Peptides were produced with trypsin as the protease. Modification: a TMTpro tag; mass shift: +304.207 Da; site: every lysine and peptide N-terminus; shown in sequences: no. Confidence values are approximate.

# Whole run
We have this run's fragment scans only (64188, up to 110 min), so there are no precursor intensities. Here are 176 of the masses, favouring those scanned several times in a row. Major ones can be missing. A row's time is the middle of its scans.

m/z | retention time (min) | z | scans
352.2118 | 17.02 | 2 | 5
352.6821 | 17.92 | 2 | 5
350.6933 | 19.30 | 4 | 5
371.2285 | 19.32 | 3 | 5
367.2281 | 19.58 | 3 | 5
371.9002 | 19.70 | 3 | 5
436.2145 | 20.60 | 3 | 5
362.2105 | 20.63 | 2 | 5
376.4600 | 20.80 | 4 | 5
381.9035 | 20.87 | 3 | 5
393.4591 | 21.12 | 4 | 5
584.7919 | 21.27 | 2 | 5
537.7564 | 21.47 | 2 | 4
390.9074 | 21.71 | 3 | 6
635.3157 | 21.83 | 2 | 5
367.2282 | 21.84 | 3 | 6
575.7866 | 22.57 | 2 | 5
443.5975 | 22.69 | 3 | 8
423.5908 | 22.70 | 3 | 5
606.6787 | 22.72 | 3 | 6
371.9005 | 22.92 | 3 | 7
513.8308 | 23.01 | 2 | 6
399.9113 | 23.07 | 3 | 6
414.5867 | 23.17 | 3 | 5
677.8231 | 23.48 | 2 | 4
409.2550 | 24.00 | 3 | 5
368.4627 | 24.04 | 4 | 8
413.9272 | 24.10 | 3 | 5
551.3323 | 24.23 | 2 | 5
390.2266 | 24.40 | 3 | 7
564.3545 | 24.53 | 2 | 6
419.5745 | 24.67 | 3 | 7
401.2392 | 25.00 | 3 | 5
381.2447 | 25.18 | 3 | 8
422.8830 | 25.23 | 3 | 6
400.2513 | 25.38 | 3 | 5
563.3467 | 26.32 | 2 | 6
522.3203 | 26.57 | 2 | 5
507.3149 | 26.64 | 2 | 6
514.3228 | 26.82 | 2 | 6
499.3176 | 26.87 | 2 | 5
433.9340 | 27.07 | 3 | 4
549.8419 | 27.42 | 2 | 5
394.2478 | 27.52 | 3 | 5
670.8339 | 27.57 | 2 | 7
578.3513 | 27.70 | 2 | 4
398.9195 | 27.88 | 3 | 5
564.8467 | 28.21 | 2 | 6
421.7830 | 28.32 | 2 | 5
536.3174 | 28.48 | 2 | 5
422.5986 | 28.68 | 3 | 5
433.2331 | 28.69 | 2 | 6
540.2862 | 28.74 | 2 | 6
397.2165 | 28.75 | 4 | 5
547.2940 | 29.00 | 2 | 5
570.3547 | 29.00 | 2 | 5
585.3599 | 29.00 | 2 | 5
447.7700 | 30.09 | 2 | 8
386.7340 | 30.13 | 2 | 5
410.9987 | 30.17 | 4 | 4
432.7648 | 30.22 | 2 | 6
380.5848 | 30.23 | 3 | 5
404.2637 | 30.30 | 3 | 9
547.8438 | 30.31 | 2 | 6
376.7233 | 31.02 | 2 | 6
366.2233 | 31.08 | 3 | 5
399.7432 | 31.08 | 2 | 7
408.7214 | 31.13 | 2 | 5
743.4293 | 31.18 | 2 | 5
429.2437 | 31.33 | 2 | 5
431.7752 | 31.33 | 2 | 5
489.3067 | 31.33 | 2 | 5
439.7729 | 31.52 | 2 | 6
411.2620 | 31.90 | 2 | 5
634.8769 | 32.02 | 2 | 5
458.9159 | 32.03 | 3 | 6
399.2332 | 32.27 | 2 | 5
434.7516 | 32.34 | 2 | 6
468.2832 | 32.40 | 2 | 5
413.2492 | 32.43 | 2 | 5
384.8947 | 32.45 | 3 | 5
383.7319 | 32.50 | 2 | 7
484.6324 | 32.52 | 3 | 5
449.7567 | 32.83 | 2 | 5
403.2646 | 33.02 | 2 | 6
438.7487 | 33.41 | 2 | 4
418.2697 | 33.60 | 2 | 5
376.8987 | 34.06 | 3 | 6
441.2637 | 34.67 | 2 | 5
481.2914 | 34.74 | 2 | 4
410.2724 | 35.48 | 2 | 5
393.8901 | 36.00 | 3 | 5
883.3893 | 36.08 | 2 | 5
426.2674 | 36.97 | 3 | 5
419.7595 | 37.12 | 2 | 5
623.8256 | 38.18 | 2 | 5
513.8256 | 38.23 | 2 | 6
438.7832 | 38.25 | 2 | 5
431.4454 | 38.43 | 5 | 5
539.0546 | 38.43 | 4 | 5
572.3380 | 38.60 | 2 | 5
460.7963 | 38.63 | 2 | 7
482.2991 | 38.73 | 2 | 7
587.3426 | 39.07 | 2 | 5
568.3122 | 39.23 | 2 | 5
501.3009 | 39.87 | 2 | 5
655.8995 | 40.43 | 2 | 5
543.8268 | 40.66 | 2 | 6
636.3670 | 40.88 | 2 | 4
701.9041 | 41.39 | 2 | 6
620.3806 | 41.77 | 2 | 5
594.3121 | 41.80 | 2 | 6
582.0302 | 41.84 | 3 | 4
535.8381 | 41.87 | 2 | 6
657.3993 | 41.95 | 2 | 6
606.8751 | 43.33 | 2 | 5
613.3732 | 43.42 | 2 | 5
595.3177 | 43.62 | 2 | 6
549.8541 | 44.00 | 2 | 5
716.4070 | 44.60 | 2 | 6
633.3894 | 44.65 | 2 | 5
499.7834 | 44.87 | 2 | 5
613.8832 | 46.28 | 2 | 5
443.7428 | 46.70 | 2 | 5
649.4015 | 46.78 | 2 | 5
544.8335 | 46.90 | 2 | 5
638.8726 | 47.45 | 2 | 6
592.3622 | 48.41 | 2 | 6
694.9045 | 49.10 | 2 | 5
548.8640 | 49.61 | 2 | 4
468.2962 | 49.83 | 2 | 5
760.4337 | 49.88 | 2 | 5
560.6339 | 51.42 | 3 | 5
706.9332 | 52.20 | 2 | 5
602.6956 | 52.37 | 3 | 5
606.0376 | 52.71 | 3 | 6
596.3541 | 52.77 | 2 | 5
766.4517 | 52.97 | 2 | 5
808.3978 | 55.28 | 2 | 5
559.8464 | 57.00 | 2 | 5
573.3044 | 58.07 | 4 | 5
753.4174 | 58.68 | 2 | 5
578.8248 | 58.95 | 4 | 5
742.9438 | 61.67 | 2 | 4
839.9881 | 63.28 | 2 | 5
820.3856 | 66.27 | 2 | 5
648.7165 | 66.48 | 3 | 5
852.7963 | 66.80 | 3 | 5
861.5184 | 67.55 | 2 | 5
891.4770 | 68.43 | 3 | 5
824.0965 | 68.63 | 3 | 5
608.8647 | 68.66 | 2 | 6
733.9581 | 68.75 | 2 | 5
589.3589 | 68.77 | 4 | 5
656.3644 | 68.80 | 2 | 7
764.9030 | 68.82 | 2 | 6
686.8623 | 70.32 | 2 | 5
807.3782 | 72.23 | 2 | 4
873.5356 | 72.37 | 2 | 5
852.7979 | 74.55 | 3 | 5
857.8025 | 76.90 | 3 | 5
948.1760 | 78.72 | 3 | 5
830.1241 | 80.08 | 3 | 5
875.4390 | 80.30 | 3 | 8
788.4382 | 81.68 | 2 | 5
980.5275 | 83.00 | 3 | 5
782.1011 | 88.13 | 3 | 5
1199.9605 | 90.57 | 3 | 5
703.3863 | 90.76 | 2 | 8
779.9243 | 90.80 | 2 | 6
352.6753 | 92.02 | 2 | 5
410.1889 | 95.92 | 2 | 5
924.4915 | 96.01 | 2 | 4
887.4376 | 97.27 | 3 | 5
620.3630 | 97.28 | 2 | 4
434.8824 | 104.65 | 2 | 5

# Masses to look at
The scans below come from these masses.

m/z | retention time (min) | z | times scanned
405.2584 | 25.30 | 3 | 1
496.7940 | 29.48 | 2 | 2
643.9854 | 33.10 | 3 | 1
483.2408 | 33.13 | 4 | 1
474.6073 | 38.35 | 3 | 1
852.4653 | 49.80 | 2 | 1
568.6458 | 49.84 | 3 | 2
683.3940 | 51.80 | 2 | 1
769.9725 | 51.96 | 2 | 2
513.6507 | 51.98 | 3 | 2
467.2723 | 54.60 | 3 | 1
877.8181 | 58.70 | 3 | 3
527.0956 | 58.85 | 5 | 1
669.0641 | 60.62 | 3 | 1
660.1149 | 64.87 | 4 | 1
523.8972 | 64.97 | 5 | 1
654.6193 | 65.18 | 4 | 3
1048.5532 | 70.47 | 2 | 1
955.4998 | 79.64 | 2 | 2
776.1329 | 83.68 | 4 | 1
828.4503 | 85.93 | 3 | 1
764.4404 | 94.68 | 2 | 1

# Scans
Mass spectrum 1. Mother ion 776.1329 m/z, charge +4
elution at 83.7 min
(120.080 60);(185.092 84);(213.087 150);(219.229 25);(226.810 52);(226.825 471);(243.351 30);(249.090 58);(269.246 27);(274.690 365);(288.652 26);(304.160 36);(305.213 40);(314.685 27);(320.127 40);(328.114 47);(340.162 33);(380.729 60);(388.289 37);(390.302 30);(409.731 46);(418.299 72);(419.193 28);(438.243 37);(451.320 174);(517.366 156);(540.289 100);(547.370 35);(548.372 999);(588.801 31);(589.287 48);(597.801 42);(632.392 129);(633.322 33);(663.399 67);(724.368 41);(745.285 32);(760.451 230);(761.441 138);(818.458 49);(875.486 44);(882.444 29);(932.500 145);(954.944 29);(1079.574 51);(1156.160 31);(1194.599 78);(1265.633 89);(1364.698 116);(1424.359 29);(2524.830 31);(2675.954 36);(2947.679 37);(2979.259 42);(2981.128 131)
Peak assignments: 451.320 -> y1+, 548.372 -> y2+, 274.690 -> y2++, 663.399 -> y3+, 760.451 -> y4+, 380.729 -> y4++, 875.486 -> y5+, 438.243 -> y5++, 418.299 -> b1+, 517.366 -> b2+, 632.392 -> b3+, 761.441 -> b4+, 818.458 -> b5+, 932.500 -> b6+, 1079.574 -> b7+, 1194.599 -> b8+, 1265.633 -> b9+, 1364.698 -> b10+, 390.302 -> a1+, 185.092 -> internal-DP-CO, 213.087 -> internal-DP, 249.090 -> internal-TM[Oxidation], 320.127 -> internal-TM[Oxidation]A, 328.114 -> internal-DPD, 419.193 -> internal-AVTM[Oxidation], 120.080 -> F immonium, 305.213 -> cleaved tag
Match: LVDEGNFDAVTM[Oxidation]AWGGGSVDPDPK (55%); else LVDEGNFDAVTMAW[Oxidation]GGGSVDPDPK (35%)
The site of the modification is ambiguous.

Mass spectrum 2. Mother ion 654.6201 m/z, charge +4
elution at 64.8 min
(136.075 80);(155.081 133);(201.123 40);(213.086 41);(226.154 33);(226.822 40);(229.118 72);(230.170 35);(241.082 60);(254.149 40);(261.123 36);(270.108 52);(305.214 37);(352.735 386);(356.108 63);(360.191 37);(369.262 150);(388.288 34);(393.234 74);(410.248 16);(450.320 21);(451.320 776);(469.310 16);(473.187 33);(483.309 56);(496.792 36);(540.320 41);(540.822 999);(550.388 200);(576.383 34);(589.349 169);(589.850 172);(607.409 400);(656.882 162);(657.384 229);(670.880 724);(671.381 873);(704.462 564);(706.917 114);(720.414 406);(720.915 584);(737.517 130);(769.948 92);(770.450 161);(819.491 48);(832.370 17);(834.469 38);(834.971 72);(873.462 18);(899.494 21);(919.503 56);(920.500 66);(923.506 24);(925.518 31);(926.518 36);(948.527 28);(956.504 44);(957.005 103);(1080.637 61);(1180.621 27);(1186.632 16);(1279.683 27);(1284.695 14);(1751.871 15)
Peak assignments: 451.320 -> y1+, 550.388 -> y2+, 607.409 -> y3+, 704.462 -> y4+, 352.735 -> y4++, 819.491 -> y5+, 410.248 -> y5++, 948.527 -> y6+, 737.517 -> b1+, 369.262 -> b1++, 483.309 -> b3++, 1080.637 -> b4+, 540.822 -> b4++, 589.349 -> b5++, 670.880 -> b6++, 720.414 -> b7++, 769.948 -> b8++, 834.469 -> b9++, 956.504 -> b11++, 155.081 -> internal-PG, 201.123 -> internal-VE-CO, 213.086 -> internal-DP, 229.118 -> internal-VE, 254.149 -> internal-PGV, 261.123 -> internal-PY, 270.108 -> internal-DPG, 360.191 -> internal-PYV, 473.187 -> internal-VEED, 136.075 -> Y immonium, 305.214 -> cleaved tag, 589.850 -> b5++ isotope, 671.381 -> b6++ isotope, 720.915 -> b7++ isotope, 770.450 -> b8++ isotope, 834.971 -> b9++ isotope
Match: KPMDPYVVEEDPGVK (99%)

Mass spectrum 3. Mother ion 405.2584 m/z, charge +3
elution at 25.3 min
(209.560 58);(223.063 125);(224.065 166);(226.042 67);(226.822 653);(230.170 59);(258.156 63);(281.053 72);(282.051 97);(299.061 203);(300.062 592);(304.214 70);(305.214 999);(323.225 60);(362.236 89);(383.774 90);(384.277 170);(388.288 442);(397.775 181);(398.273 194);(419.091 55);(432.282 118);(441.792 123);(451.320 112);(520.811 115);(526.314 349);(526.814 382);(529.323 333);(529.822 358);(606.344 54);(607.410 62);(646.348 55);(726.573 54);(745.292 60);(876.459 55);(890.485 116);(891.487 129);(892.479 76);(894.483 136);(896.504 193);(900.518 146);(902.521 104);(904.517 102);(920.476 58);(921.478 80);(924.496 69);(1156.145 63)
Peak assignments: -
Match: unassigned

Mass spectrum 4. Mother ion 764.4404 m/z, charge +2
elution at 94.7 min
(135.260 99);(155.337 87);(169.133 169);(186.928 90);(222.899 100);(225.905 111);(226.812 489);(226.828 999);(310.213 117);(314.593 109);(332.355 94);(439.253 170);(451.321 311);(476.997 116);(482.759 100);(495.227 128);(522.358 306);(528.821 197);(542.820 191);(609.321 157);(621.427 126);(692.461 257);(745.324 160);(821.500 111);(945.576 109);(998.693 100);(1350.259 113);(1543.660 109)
Peak assignments: -
Match: unknown

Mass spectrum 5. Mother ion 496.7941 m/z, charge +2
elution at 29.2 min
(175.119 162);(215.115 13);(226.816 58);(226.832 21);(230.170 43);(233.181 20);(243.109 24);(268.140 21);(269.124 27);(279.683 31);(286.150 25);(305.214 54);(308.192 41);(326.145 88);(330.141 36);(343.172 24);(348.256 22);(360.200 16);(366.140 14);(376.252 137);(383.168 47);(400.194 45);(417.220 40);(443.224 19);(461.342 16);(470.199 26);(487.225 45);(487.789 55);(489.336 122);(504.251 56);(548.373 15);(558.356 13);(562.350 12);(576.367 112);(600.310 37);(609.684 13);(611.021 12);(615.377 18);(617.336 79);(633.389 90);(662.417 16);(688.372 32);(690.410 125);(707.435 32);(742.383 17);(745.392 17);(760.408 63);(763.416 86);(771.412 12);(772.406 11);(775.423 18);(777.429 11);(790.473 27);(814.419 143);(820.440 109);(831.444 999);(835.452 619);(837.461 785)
Peak assignments: 175.119 -> y1+, 360.200 -> y3+, 417.220 -> y4+, 504.251 -> y5+, 617.336 -> y6+, 376.252 -> b1+, 489.336 -> b2+, 576.367 -> b3+, 633.389 -> b4+, 690.410 -> b5+, 286.150 -> y2-NH3+, 343.172 -> y3-NH3+, 400.194 -> y4-NH3+, 487.225 -> y5-NH3+, 600.310 -> y6-NH3+, 558.356 -> b3-H2O+, 615.377 -> b4-H2O+, 348.256 -> a1+, 461.342 -> a2+, 548.373 -> a3+, 662.417 -> a5+, 487.789 -> precursor-H2O++, 243.109 -> internal-GGQ, 330.141 -> internal-SGGQ, 305.214 -> cleaved tag
Match: ALSGGQR (99%)

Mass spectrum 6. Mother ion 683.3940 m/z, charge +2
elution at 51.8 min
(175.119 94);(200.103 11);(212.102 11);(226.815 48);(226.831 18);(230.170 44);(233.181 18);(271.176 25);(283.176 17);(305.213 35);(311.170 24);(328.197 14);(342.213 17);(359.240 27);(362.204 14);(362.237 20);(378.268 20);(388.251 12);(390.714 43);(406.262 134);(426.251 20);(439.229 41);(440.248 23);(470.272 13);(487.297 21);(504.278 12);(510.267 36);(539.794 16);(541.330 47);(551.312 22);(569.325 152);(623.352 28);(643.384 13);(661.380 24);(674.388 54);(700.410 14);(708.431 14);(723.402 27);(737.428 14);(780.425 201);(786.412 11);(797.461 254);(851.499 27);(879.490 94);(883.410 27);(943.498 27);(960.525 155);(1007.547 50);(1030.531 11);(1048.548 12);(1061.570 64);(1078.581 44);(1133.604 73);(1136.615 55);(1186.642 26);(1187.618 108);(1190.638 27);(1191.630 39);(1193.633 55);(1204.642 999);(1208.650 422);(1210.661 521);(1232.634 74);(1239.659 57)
Peak assignments: 175.119 -> y1+, 359.240 -> y3+, 487.297 -> y4+, 643.384 -> y6+, 700.410 -> y7+, 797.461 -> y8+, 960.525 -> y9+, 406.262 -> b1+, 569.325 -> b2+, 723.402 -> b4+, 780.425 -> b5+, 879.490 -> b6+, 1007.547 -> b7+, 1078.581 -> b8+, 271.176 -> y2-NH3+, 342.213 -> y3-NH3+, 470.272 -> y4-NH3+, 943.498 -> y9-NH3+, 551.312 -> b2-H2O+, 378.268 -> a1+, 541.330 -> a2+, 851.499 -> a6+, 674.388 -> precursor-H2O++, 212.102 -> internal-PGG, 311.170 -> internal-PGGV, 439.229 -> internal-PGGVQ, 510.267 -> internal-PGGVQA, 305.213 -> cleaved tag
Match: TYPGGVQALR (99%)

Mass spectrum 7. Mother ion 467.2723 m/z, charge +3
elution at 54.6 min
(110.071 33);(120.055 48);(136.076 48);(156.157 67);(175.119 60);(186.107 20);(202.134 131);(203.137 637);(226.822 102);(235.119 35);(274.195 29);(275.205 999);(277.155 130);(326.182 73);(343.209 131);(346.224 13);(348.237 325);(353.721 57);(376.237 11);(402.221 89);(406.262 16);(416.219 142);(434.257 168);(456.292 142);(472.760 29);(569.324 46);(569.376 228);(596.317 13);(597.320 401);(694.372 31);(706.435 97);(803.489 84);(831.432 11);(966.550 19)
Peak assignments: 175.119 -> y1+, 343.209 -> y3+, 456.292 -> y4+, 569.376 -> y5+, 706.435 -> y6+, 353.721 -> y6++, 803.489 -> y7+, 966.550 -> y8+, 434.257 -> b1+, 597.320 -> b2+, 694.372 -> b3+, 831.432 -> b4+, 416.219 -> b4++, 472.760 -> b5++, 326.182 -> y3-NH3+, 406.262 -> a1+, 569.324 -> a2+, 235.119 -> internal-PH, 110.071 -> H immonium, 136.076 -> Y immonium
Match: EYPHLIPAR (99%)

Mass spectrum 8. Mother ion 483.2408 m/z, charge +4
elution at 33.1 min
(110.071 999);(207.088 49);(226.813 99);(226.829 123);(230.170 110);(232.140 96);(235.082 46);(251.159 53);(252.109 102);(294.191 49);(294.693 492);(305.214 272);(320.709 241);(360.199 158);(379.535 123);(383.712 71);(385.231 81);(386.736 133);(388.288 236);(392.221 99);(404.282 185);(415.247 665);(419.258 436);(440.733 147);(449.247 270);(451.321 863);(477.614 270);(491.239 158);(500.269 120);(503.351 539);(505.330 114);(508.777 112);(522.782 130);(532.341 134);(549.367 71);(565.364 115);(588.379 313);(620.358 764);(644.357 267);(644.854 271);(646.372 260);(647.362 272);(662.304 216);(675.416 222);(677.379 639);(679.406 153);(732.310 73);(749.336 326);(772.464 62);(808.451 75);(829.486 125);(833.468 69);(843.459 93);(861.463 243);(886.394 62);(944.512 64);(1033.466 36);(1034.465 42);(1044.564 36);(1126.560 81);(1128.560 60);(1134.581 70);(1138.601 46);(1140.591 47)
Peak assignments: 232.140 -> y2+, 360.199 -> y3+, 491.239 -> y4+, 662.304 -> y6+, 749.336 -> y7+, 886.394 -> y8+, 1033.466 -> y9+, 419.258 -> b1+, 532.341 -> b2+, 392.221 -> b4++, 449.247 -> b5++, 1044.564 -> b6+, 522.782 -> b6++, 732.310 -> y7-NH3+, 383.712 -> b4-NH3++, 440.733 -> b5-NH3++, 110.071 -> H immonium, 305.214 -> cleaved tag, 1034.465 -> y9+ isotope
Match: NLNHNFHSGNMQGR (99%)
Further peaks fit a co-eluting peptide: TVDGPSHK, charge 3, m/z 483.62; its peaks: 451.321 -> y1+, 505.330 -> b2+, 588.379 -> y2+, 620.358 -> b3+, 675.416 -> y3+, 677.379 -> b4+, 772.464 -> y4+, 829.486 -> y5+, 861.463 -> b6+, 944.512 -> y6+

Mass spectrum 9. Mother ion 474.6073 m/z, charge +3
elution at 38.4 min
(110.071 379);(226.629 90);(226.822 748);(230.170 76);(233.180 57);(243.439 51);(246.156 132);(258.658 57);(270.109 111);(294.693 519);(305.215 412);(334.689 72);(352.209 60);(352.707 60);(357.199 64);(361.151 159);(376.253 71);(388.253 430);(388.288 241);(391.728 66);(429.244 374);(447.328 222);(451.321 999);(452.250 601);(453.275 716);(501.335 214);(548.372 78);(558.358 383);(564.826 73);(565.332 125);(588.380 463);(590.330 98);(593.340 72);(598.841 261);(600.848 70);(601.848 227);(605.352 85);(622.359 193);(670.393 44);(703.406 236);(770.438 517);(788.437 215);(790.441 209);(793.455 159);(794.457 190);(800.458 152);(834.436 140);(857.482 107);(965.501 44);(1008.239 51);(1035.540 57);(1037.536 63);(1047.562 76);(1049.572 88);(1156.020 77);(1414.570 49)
Peak assignments: 451.321 -> y1+, 588.380 -> y2+, 294.693 -> y2++, 703.406 -> y3+, 352.209 -> y3++, 800.458 -> y4+, 857.482 -> y5+, 429.244 -> y5++, 452.250 -> b1+, 565.332 -> b2+, 622.359 -> b3+, 834.436 -> b5+, 391.728 -> y4-H2O++, 501.335 -> b2-CH4SO+, 558.358 -> b3-CH4SO+, 770.438 -> b5-CH4SO+, 453.275 -> precursor-CH4SO+++, 270.109 -> internal-GPD, 110.071 -> H immonium, 305.215 -> cleaved tag
Match: M[Oxidation]IGPDHK (99%)

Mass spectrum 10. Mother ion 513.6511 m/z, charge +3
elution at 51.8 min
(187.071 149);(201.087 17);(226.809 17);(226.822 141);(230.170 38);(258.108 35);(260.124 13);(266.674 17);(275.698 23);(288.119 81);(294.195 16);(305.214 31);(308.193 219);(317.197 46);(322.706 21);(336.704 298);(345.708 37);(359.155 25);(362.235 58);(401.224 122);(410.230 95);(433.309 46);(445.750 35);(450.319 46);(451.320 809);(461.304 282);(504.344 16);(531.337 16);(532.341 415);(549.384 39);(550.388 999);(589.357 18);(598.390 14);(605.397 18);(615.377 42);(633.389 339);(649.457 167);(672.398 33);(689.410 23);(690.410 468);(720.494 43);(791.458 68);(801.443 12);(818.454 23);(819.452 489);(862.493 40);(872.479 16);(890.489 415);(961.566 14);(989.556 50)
Peak assignments: 451.320 -> y1+, 550.388 -> y2+, 275.698 -> y2++, 649.457 -> y3+, 720.494 -> y4+, 589.357 -> y9++, 362.235 -> b1+, 461.304 -> b2+, 532.341 -> b3+, 633.389 -> b4+, 690.410 -> b5+, 819.452 -> b6+, 890.489 -> b7+, 989.556 -> b8+, 615.377 -> b4-H2O+, 672.398 -> b5-H2O+, 801.443 -> b6-H2O+, 872.479 -> b7-H2O+, 433.309 -> a2+, 504.344 -> a3+, 605.397 -> a4+, 791.458 -> a6+, 862.493 -> a7+, 961.566 -> a8+, 187.071 -> internal-GE, 201.087 -> internal-EA, 258.108 -> internal-GEA, 288.119 -> internal-TGE, 359.155 -> internal-ATGE, 305.214 -> cleaved tag
Match: GVATGEAVVK (99%)

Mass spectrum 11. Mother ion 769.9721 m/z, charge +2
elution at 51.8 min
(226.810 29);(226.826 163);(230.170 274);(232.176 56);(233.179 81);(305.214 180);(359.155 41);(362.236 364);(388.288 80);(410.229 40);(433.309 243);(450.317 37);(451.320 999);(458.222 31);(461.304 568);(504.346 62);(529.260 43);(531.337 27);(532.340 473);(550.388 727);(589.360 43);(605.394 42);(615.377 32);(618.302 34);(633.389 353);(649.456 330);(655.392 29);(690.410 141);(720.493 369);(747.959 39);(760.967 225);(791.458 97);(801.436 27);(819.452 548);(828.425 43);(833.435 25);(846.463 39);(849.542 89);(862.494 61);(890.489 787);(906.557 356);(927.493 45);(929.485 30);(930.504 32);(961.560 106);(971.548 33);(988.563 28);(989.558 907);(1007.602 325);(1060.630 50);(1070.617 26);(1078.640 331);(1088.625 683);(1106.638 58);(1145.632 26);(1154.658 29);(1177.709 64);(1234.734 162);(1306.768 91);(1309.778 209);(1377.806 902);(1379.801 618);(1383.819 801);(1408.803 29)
The same neutral mass as scan 10, at another charge and at about the same time. Shared peaks include scan 10's b6+, b7+, b8+, y1+, y2+, y3+, y4+ and y9++.
Peak assignments: 451.320 -> y1+, 550.388 -> y2+, 649.456 -> y3+, 720.493 -> y4+, 849.542 -> y5+, 906.557 -> y6+, 1007.602 -> y7+, 1078.640 -> y8+, 1177.709 -> y9+, 589.360 -> y9++, 362.236 -> b1+, 461.304 -> b2+, 532.340 -> b3+, 633.389 -> b4+, 690.410 -> b5+, 819.452 -> b6+, 890.489 -> b7+, 989.558 -> b8+, 1088.625 -> b9+, 1060.630 -> y8-H2O+, 615.377 -> b4-H2O+, 801.436 -> b6-H2O+, 971.548 -> b8-H2O+, 1070.617 -> b9-H2O+, 433.309 -> a2+, 504.346 -> a3+, 605.394 -> a4+, 791.458 -> a6+, 862.494 -> a7+, 961.560 -> a8+, 760.967 -> precursor-H2O++, 359.155 -> internal-ATGE, 305.214 -> cleaved tag
Match: GVATGEAVVK (99%)

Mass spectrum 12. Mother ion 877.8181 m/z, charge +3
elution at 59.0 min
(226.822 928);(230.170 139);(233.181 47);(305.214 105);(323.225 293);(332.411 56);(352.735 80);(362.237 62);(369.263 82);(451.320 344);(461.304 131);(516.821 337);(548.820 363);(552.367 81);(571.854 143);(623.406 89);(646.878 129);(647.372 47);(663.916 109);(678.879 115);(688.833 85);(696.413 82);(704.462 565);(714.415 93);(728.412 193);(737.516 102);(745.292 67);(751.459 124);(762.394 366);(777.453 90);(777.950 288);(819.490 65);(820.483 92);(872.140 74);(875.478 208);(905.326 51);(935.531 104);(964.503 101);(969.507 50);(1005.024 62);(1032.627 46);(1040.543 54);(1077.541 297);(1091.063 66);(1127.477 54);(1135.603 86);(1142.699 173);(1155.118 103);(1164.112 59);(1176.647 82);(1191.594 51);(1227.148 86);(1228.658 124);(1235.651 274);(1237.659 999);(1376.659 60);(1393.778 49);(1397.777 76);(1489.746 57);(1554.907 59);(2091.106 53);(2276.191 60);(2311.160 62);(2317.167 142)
Against scan 2, the neutral mass is about 15.98 Da heavier. The peaks in common include scan 2's b1+, b1++, y1+, y4+, y4++ and y5+. Shifted by that mass, divided by the ion's charge: scan 2's b4++ to 548.820, b6++ to 678.879, b7++ to 728.412, b8++ to 777.950, b11++ to 964.503.
Peak assignments: 451.320 -> y1+, 704.462 -> y4+, 352.735 -> y4++, 819.490 -> y5+, 1176.647 -> y8+, 737.516 -> b1+, 369.263 -> b1++, 548.820 -> b4++, 678.879 -> b6++, 728.412 -> b7++, 777.950 -> b8++, 964.503 -> b11++, 872.140 -> precursor-NH3+++, 305.214 -> cleaved tag
Match: KPM[Oxidation]DPYVVEEDPGVK (99%)

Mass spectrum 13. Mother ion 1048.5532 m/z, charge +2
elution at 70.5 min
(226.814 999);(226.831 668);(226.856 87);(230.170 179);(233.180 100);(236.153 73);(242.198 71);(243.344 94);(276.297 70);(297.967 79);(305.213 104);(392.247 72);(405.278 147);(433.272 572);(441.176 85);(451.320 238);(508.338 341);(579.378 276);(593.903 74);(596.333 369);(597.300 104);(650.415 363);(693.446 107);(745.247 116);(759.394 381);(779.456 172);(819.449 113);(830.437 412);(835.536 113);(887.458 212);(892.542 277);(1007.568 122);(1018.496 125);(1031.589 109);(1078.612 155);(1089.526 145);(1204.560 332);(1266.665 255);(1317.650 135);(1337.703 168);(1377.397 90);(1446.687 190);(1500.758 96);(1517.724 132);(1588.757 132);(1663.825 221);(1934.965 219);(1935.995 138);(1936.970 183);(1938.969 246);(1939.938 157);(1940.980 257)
Peak assignments: 451.320 -> y1+, 508.338 -> y2+, 579.378 -> y3+, 650.415 -> y4+, 779.456 -> y5+, 892.542 -> y6+, 1007.568 -> y7+, 1078.612 -> y8+, 1266.665 -> y10+, 1337.703 -> y11+, 1500.758 -> y12+, 1663.825 -> y13+, 433.272 -> b1+, 596.333 -> b2+, 759.394 -> b3+, 830.437 -> b4+, 887.458 -> b5+, 1018.496 -> b6+, 1089.526 -> b7+, 1204.560 -> b8+, 1317.650 -> b9+, 1446.687 -> b10+, 1517.724 -> b11+, 1588.757 -> b12+, 405.278 -> a1+, 305.213 -> cleaved tag
Match: QYYAGMADLEAAGK (99%)

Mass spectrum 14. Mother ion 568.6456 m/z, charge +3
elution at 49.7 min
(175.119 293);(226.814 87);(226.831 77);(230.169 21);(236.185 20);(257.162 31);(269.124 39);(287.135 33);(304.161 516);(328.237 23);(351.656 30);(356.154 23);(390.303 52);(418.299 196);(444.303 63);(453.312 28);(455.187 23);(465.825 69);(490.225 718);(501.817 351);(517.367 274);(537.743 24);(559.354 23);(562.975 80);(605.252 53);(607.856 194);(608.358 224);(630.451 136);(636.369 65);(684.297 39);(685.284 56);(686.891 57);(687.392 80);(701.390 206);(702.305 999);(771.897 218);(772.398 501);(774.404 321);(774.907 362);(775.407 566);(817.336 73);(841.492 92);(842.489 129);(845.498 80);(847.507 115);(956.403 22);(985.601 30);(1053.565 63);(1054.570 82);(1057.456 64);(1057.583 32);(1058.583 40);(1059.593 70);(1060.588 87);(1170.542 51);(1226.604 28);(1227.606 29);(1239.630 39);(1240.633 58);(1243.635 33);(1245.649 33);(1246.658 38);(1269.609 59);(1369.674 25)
Peak assignments: 175.119 -> y1+, 304.161 -> y2+, 490.225 -> y4+, 605.252 -> y5+, 702.305 -> y6+, 351.656 -> y6++, 817.336 -> y7+, 537.743 -> y9++, 418.299 -> b1+, 517.367 -> b2+, 630.451 -> b3+, 444.303 -> b5++, 501.817 -> b6++, 607.856 -> b8++, 636.369 -> b9++, 287.135 -> y2-NH3+, 684.297 -> y6-H2O+, 685.284 -> y6-NH3+, 956.403 -> y8-NH3+, 1057.456 -> y9-NH3+, 1170.542 -> y10-NH3+, 1269.609 -> y11-NH3+, 985.601 -> b6-NH3+, 390.303 -> a1+, 562.975 -> precursor-NH3+++, 608.358 -> b8++ isotope
Match: IVLTRDPDGEER (99%)

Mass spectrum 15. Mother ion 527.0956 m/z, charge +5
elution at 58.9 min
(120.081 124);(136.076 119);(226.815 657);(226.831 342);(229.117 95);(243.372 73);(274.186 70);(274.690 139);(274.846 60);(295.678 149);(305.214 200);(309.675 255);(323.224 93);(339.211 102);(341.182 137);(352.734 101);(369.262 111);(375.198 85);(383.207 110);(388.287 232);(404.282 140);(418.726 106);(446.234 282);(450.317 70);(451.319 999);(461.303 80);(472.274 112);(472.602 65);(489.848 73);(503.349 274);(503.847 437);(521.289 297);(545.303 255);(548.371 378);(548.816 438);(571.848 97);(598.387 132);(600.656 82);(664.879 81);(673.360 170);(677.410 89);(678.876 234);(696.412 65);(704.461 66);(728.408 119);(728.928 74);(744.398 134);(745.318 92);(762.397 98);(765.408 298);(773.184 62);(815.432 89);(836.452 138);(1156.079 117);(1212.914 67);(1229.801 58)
The same neutral mass as scan 12, at another charge and at about the same time. Shared peaks include that scan's b1++, b4++, b6++, b7++, y1+, y4+ and y4++.
Peak assignments: 451.319 -> y1+, 704.461 -> y4+, 352.734 -> y4++, 369.262 -> b1++, 548.816 -> b4++, 678.876 -> b6++, 728.408 -> b7++, 136.076 -> Y immonium, 305.214 -> cleaved tag
Match: KPM[Oxidation]DPYVVEEDPGVK (90%)

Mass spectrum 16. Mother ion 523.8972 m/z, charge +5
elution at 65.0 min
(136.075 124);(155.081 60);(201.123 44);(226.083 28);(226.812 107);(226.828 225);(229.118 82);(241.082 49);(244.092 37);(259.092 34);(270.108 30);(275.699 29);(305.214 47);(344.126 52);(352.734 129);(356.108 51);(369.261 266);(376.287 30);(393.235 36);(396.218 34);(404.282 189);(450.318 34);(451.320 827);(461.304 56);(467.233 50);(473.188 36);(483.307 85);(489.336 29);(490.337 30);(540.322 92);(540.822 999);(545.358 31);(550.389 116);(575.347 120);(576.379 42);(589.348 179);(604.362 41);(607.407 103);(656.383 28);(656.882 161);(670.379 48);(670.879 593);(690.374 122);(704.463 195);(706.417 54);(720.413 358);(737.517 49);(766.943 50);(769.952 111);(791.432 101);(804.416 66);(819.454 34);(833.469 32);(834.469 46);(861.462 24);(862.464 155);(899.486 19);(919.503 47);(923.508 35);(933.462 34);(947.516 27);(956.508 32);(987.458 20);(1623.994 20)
Same neutral mass as scan 2, in a different charge state and at about the same time. Shared peaks include that scan's b8++, b9++, b11++, y1+, y2+, y3+, y4+ and y4++.
Peak assignments: 451.320 -> y1+, 550.389 -> y2+, 275.699 -> y2++, 607.407 -> y3+, 704.463 -> y4+, 352.734 -> y4++, 737.517 -> b1+, 369.261 -> b1++, 483.307 -> b3++, 540.822 -> b4++, 589.348 -> b5++, 670.879 -> b6++, 720.413 -> b7++, 769.952 -> b8++, 834.469 -> b9++, 956.508 -> b11++, 155.081 -> internal-PG, 201.123 -> internal-VE-CO, 229.118 -> internal-VE, 241.082 -> internal-EE-H2O, 259.092 -> internal-EE, 270.108 -> internal-DPG, 344.126 -> internal-PMD, 473.188 -> internal-VEED, 136.075 -> Y immonium, 305.214 -> cleaved tag
Match: KPMDPYVVEEDPGVK (99%)

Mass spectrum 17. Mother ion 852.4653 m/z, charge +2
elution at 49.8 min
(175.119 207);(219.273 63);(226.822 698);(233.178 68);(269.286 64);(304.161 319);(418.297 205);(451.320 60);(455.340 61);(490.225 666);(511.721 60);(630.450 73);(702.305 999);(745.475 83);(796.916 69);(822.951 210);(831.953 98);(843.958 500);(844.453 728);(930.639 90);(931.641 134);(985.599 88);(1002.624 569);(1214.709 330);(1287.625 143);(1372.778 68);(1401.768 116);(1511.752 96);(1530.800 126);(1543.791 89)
The same neutral mass as scan 14, at another charge and at about the same time. The peaks in common include scan 14's b1+, b3+, y1+, y2+, y4+ and y6+.
Peak assignments: 175.119 -> y1+, 304.161 -> y2+, 490.225 -> y4+, 702.305 -> y6+, 418.297 -> b1+, 630.450 -> b3+, 1002.624 -> b6+, 1214.709 -> b8+, 985.599 -> b6-NH3+, 843.958 -> precursor-NH3++, 844.453 -> precursor-NH3++ isotope
Match: IVLTRDPDGEER (99%)

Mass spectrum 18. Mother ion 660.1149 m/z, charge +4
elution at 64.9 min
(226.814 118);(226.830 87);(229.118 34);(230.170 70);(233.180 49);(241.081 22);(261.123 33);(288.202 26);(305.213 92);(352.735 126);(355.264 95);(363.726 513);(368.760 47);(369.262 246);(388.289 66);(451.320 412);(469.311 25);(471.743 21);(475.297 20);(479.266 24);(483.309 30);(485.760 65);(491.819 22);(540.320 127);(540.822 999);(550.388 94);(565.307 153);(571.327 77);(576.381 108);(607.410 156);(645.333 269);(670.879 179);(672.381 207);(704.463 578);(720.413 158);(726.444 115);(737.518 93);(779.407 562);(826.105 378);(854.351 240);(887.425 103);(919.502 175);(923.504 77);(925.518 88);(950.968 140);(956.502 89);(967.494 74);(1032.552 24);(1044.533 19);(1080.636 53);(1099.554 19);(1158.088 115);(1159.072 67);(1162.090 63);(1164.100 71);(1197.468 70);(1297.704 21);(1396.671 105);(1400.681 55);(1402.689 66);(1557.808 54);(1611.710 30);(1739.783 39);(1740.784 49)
Compared with scan 2, this peptide measures about 21.98 Da heavier. The peaks in common include that scan's b4++, b6++, b7++, y1+, y2+, y3+, y4+ and y4++. Shifted by that mass, divided by the ion's charge: that scan's b11++ to 967.494.
Peak assignments: 451.320 -> y1+, 550.388 -> y2+, 607.410 -> y3+, 704.463 -> y4+, 352.735 -> y4++, 485.760 -> y6++, 1099.554 -> y7+, 1297.704 -> y9+, 1557.808 -> y11+, 779.407 -> y11++, 950.968 -> y14++, 737.518 -> b1+, 369.262 -> b1++, 483.309 -> b3++, 1080.636 -> b4+, 540.822 -> b4++, 670.879 -> b6++, 720.413 -> b7++, 967.494 -> b11++, 1044.533 -> b13++, 229.118 -> internal-VE, 261.123 -> internal-PY, 305.213 -> cleaved tag
Match: KPMDPYVVEEDPGVK, carrying a sodium ion in place of a proton (+21.982 Da) at an undetermined site (90%)

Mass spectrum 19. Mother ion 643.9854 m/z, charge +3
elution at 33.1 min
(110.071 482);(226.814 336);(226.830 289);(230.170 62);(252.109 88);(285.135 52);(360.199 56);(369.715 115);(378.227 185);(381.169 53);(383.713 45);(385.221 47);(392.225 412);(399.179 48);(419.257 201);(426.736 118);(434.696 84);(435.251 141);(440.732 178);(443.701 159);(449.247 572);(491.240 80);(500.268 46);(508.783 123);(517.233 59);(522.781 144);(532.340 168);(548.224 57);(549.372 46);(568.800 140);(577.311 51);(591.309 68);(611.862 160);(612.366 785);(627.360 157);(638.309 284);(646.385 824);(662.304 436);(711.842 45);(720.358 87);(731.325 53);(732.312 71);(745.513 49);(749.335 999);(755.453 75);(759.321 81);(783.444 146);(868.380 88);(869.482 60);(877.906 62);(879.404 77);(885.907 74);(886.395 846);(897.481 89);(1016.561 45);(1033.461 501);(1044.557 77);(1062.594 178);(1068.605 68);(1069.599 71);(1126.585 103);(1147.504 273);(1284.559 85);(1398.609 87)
The same neutral mass as scan 8, in a different charge state and at about the same time. Shared peaks include that scan's b6+, b6++, y3+, y4+, y6+, y7+, y8+ and y9+.
Peak assignments: 360.199 -> y3+, 491.240 -> y4+, 662.304 -> y6+, 749.335 -> y7+, 886.395 -> y8+, 443.701 -> y8++, 1033.461 -> y9+, 517.233 -> y9++, 1147.504 -> y10+, 1284.559 -> y11+, 1398.609 -> y12+, 419.257 -> b1+, 532.340 -> b2+, 646.385 -> b3+, 783.444 -> b4+, 392.225 -> b4++, 897.481 -> b5+, 449.247 -> b5++, 1044.557 -> b6+, 522.781 -> b6++, 591.309 -> b7++, 720.358 -> b10++, 731.325 -> y7-H2O+, 732.312 -> y7-NH3+, 868.380 -> y8-H2O+, 434.696 -> y8-H2O++, 383.713 -> b4-NH3++, 440.732 -> b5-NH3++, 711.842 -> b10-NH3++, 755.453 -> a4+, 1016.561 -> a6+, 638.309 -> precursor-NH3+++, 252.109 -> internal-NH, 285.135 -> internal-FH, 399.179 -> internal-HNF, 110.071 -> H immonium
Match: NLNHNFHSGNMQGR (99%)

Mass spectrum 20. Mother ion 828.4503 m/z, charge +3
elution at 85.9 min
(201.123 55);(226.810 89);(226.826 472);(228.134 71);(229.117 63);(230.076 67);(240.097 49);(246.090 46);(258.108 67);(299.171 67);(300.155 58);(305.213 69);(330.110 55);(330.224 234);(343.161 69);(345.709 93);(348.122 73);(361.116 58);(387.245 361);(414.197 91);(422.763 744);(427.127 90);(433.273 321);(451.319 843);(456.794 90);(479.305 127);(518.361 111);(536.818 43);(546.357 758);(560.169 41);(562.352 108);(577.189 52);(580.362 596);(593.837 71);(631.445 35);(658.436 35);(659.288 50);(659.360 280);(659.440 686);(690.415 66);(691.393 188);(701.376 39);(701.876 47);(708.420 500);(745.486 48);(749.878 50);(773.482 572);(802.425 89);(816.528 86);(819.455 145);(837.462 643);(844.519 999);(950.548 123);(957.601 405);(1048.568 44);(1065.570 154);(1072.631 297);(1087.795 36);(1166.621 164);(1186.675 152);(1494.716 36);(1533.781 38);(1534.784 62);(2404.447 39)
Peak assignments: 451.319 -> y1+, 580.362 -> y2+, 708.420 -> y3+, 837.462 -> y4+, 950.548 -> y5+, 1065.570 -> y6+, 1166.621 -> y7+, 433.273 -> b1+, 546.357 -> b2+, 659.440 -> b3+, 773.482 -> b4+, 844.519 -> b5+, 957.601 -> b6+, 1072.631 -> b7+, 1186.675 -> b8+, 1533.781 -> b11+, 562.352 -> y2-H2O+, 690.415 -> y3-H2O+, 691.393 -> y3-NH3+, 345.709 -> y3-H2O++, 819.455 -> y4-H2O+, 518.361 -> a2+, 631.445 -> a3+, 745.486 -> a4+, 816.528 -> a5+, 201.123 -> internal-ID-CO, 228.134 -> internal-IN, 229.117 -> internal-ID, 230.076 -> internal-DN, 240.097 -> internal-EQ-H2O, 246.090 -> internal-NM, 258.108 -> internal-EQ, 299.171 -> internal-INA, 300.155 -> internal-AID, 330.110 -> internal-MTD-H2O, 343.161 -> internal-IDN, 348.122 -> internal-MTD, 361.116 -> internal-DNM, 414.197 -> internal-NAID, 305.213 -> cleaved tag, 1534.784 -> b11+ isotope
Match: QIINAIDNMTDIEQEK (99%)

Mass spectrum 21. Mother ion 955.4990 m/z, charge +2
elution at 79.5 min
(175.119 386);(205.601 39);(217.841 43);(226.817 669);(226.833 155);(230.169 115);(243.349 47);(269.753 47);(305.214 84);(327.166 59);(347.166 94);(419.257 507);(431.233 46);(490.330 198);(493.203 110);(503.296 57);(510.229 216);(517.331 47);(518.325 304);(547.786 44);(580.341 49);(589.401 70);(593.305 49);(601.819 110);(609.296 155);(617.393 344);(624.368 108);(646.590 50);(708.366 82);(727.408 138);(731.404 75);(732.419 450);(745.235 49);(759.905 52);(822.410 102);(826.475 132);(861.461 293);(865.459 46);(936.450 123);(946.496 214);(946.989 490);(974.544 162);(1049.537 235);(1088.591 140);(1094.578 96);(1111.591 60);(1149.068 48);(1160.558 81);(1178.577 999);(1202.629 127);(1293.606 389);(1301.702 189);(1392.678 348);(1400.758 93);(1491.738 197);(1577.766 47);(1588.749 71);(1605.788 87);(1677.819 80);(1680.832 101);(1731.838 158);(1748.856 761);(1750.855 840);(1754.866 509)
Peak assignments: 175.119 -> y1+, 347.166 -> y3+, 510.229 -> y4+, 609.296 -> y5+, 708.366 -> y6+, 822.410 -> y7+, 936.450 -> y8+, 1049.537 -> y9+, 1178.577 -> y10+, 1293.606 -> y11+, 1392.678 -> y12+, 1491.738 -> y13+, 419.257 -> b1+, 518.325 -> b2+, 617.393 -> b3+, 732.419 -> b4+, 861.461 -> b5+, 974.544 -> b6+, 1088.591 -> b7+, 1202.629 -> b8+, 1301.702 -> b9+, 1400.758 -> b10+, 493.203 -> y4-NH3+, 1160.558 -> y10-H2O+, 490.330 -> a2+, 589.401 -> a3+, 946.496 -> precursor-H2O++, 946.989 -> precursor-NH3++, 305.214 -> cleaved tag
Match: NVVDELNNVVYGDR (99%)

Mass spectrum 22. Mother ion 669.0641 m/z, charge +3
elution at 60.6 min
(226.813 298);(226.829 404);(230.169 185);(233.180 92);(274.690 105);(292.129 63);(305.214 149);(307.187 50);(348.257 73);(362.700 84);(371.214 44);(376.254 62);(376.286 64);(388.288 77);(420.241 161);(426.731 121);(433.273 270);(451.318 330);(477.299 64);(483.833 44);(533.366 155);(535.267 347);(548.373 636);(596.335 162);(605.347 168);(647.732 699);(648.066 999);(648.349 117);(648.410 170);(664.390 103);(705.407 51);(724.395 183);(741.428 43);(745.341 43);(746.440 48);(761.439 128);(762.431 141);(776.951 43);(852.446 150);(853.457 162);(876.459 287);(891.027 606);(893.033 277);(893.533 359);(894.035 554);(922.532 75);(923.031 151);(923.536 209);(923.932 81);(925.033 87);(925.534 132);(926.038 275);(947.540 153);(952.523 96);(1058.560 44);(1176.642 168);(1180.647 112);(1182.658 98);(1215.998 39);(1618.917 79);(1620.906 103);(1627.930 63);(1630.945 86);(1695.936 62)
Peak assignments: 451.318 -> y1+, 420.241 -> b1+, 535.267 -> b2+, 648.349 -> b3+, 761.439 -> b4+, 876.459 -> b5+, 1058.560 -> b7-CH4SO+, 647.732 -> precursor-CH4SO+++, 305.214 -> cleaved tag, 648.066 -> precursor-CH4SO+++ isotope
Match: DDIIDVM[Oxidation]KK (90%)

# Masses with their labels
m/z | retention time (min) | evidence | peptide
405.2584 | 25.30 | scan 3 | unassigned
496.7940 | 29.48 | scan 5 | ALSGGQR
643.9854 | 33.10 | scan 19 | NLNHNFHSGNMQGR
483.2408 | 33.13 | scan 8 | NLNHNFHSGNMQGR
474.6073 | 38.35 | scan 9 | M[Oxidation]IGPDHK
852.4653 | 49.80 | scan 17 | IVLTRDPDGEER
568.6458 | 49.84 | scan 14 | IVLTRDPDGEER
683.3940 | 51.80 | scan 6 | TYPGGVQALR
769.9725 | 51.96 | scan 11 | GVATGEAVVK
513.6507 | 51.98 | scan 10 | GVATGEAVVK
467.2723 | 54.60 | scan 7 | EYPHLIPAR
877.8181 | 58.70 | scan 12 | KPM[Oxidation]DPYVVEEDPGVK
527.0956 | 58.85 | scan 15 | KPM[Oxidation]DPYVVEEDPGVK
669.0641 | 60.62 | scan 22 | DDIIDVM[Oxidation]KK
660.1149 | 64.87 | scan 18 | KPMDPYVVEEDPGVK with a sodium ion in place of a proton (+21.982 Da) (unlocalised)
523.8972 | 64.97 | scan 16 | KPMDPYVVEEDPGVK
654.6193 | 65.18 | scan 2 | KPMDPYVVEEDPGVK
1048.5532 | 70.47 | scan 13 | QYYAGMADLEAAGK
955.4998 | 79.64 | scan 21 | NVVDELNNVVYGDR
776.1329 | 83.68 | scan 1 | LVDEGNFDAVTM[Oxidation]AWGGGSVDPDPK (site uncertain)
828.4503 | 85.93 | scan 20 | QIINAIDNMTDIEQEK
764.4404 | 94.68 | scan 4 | unassigned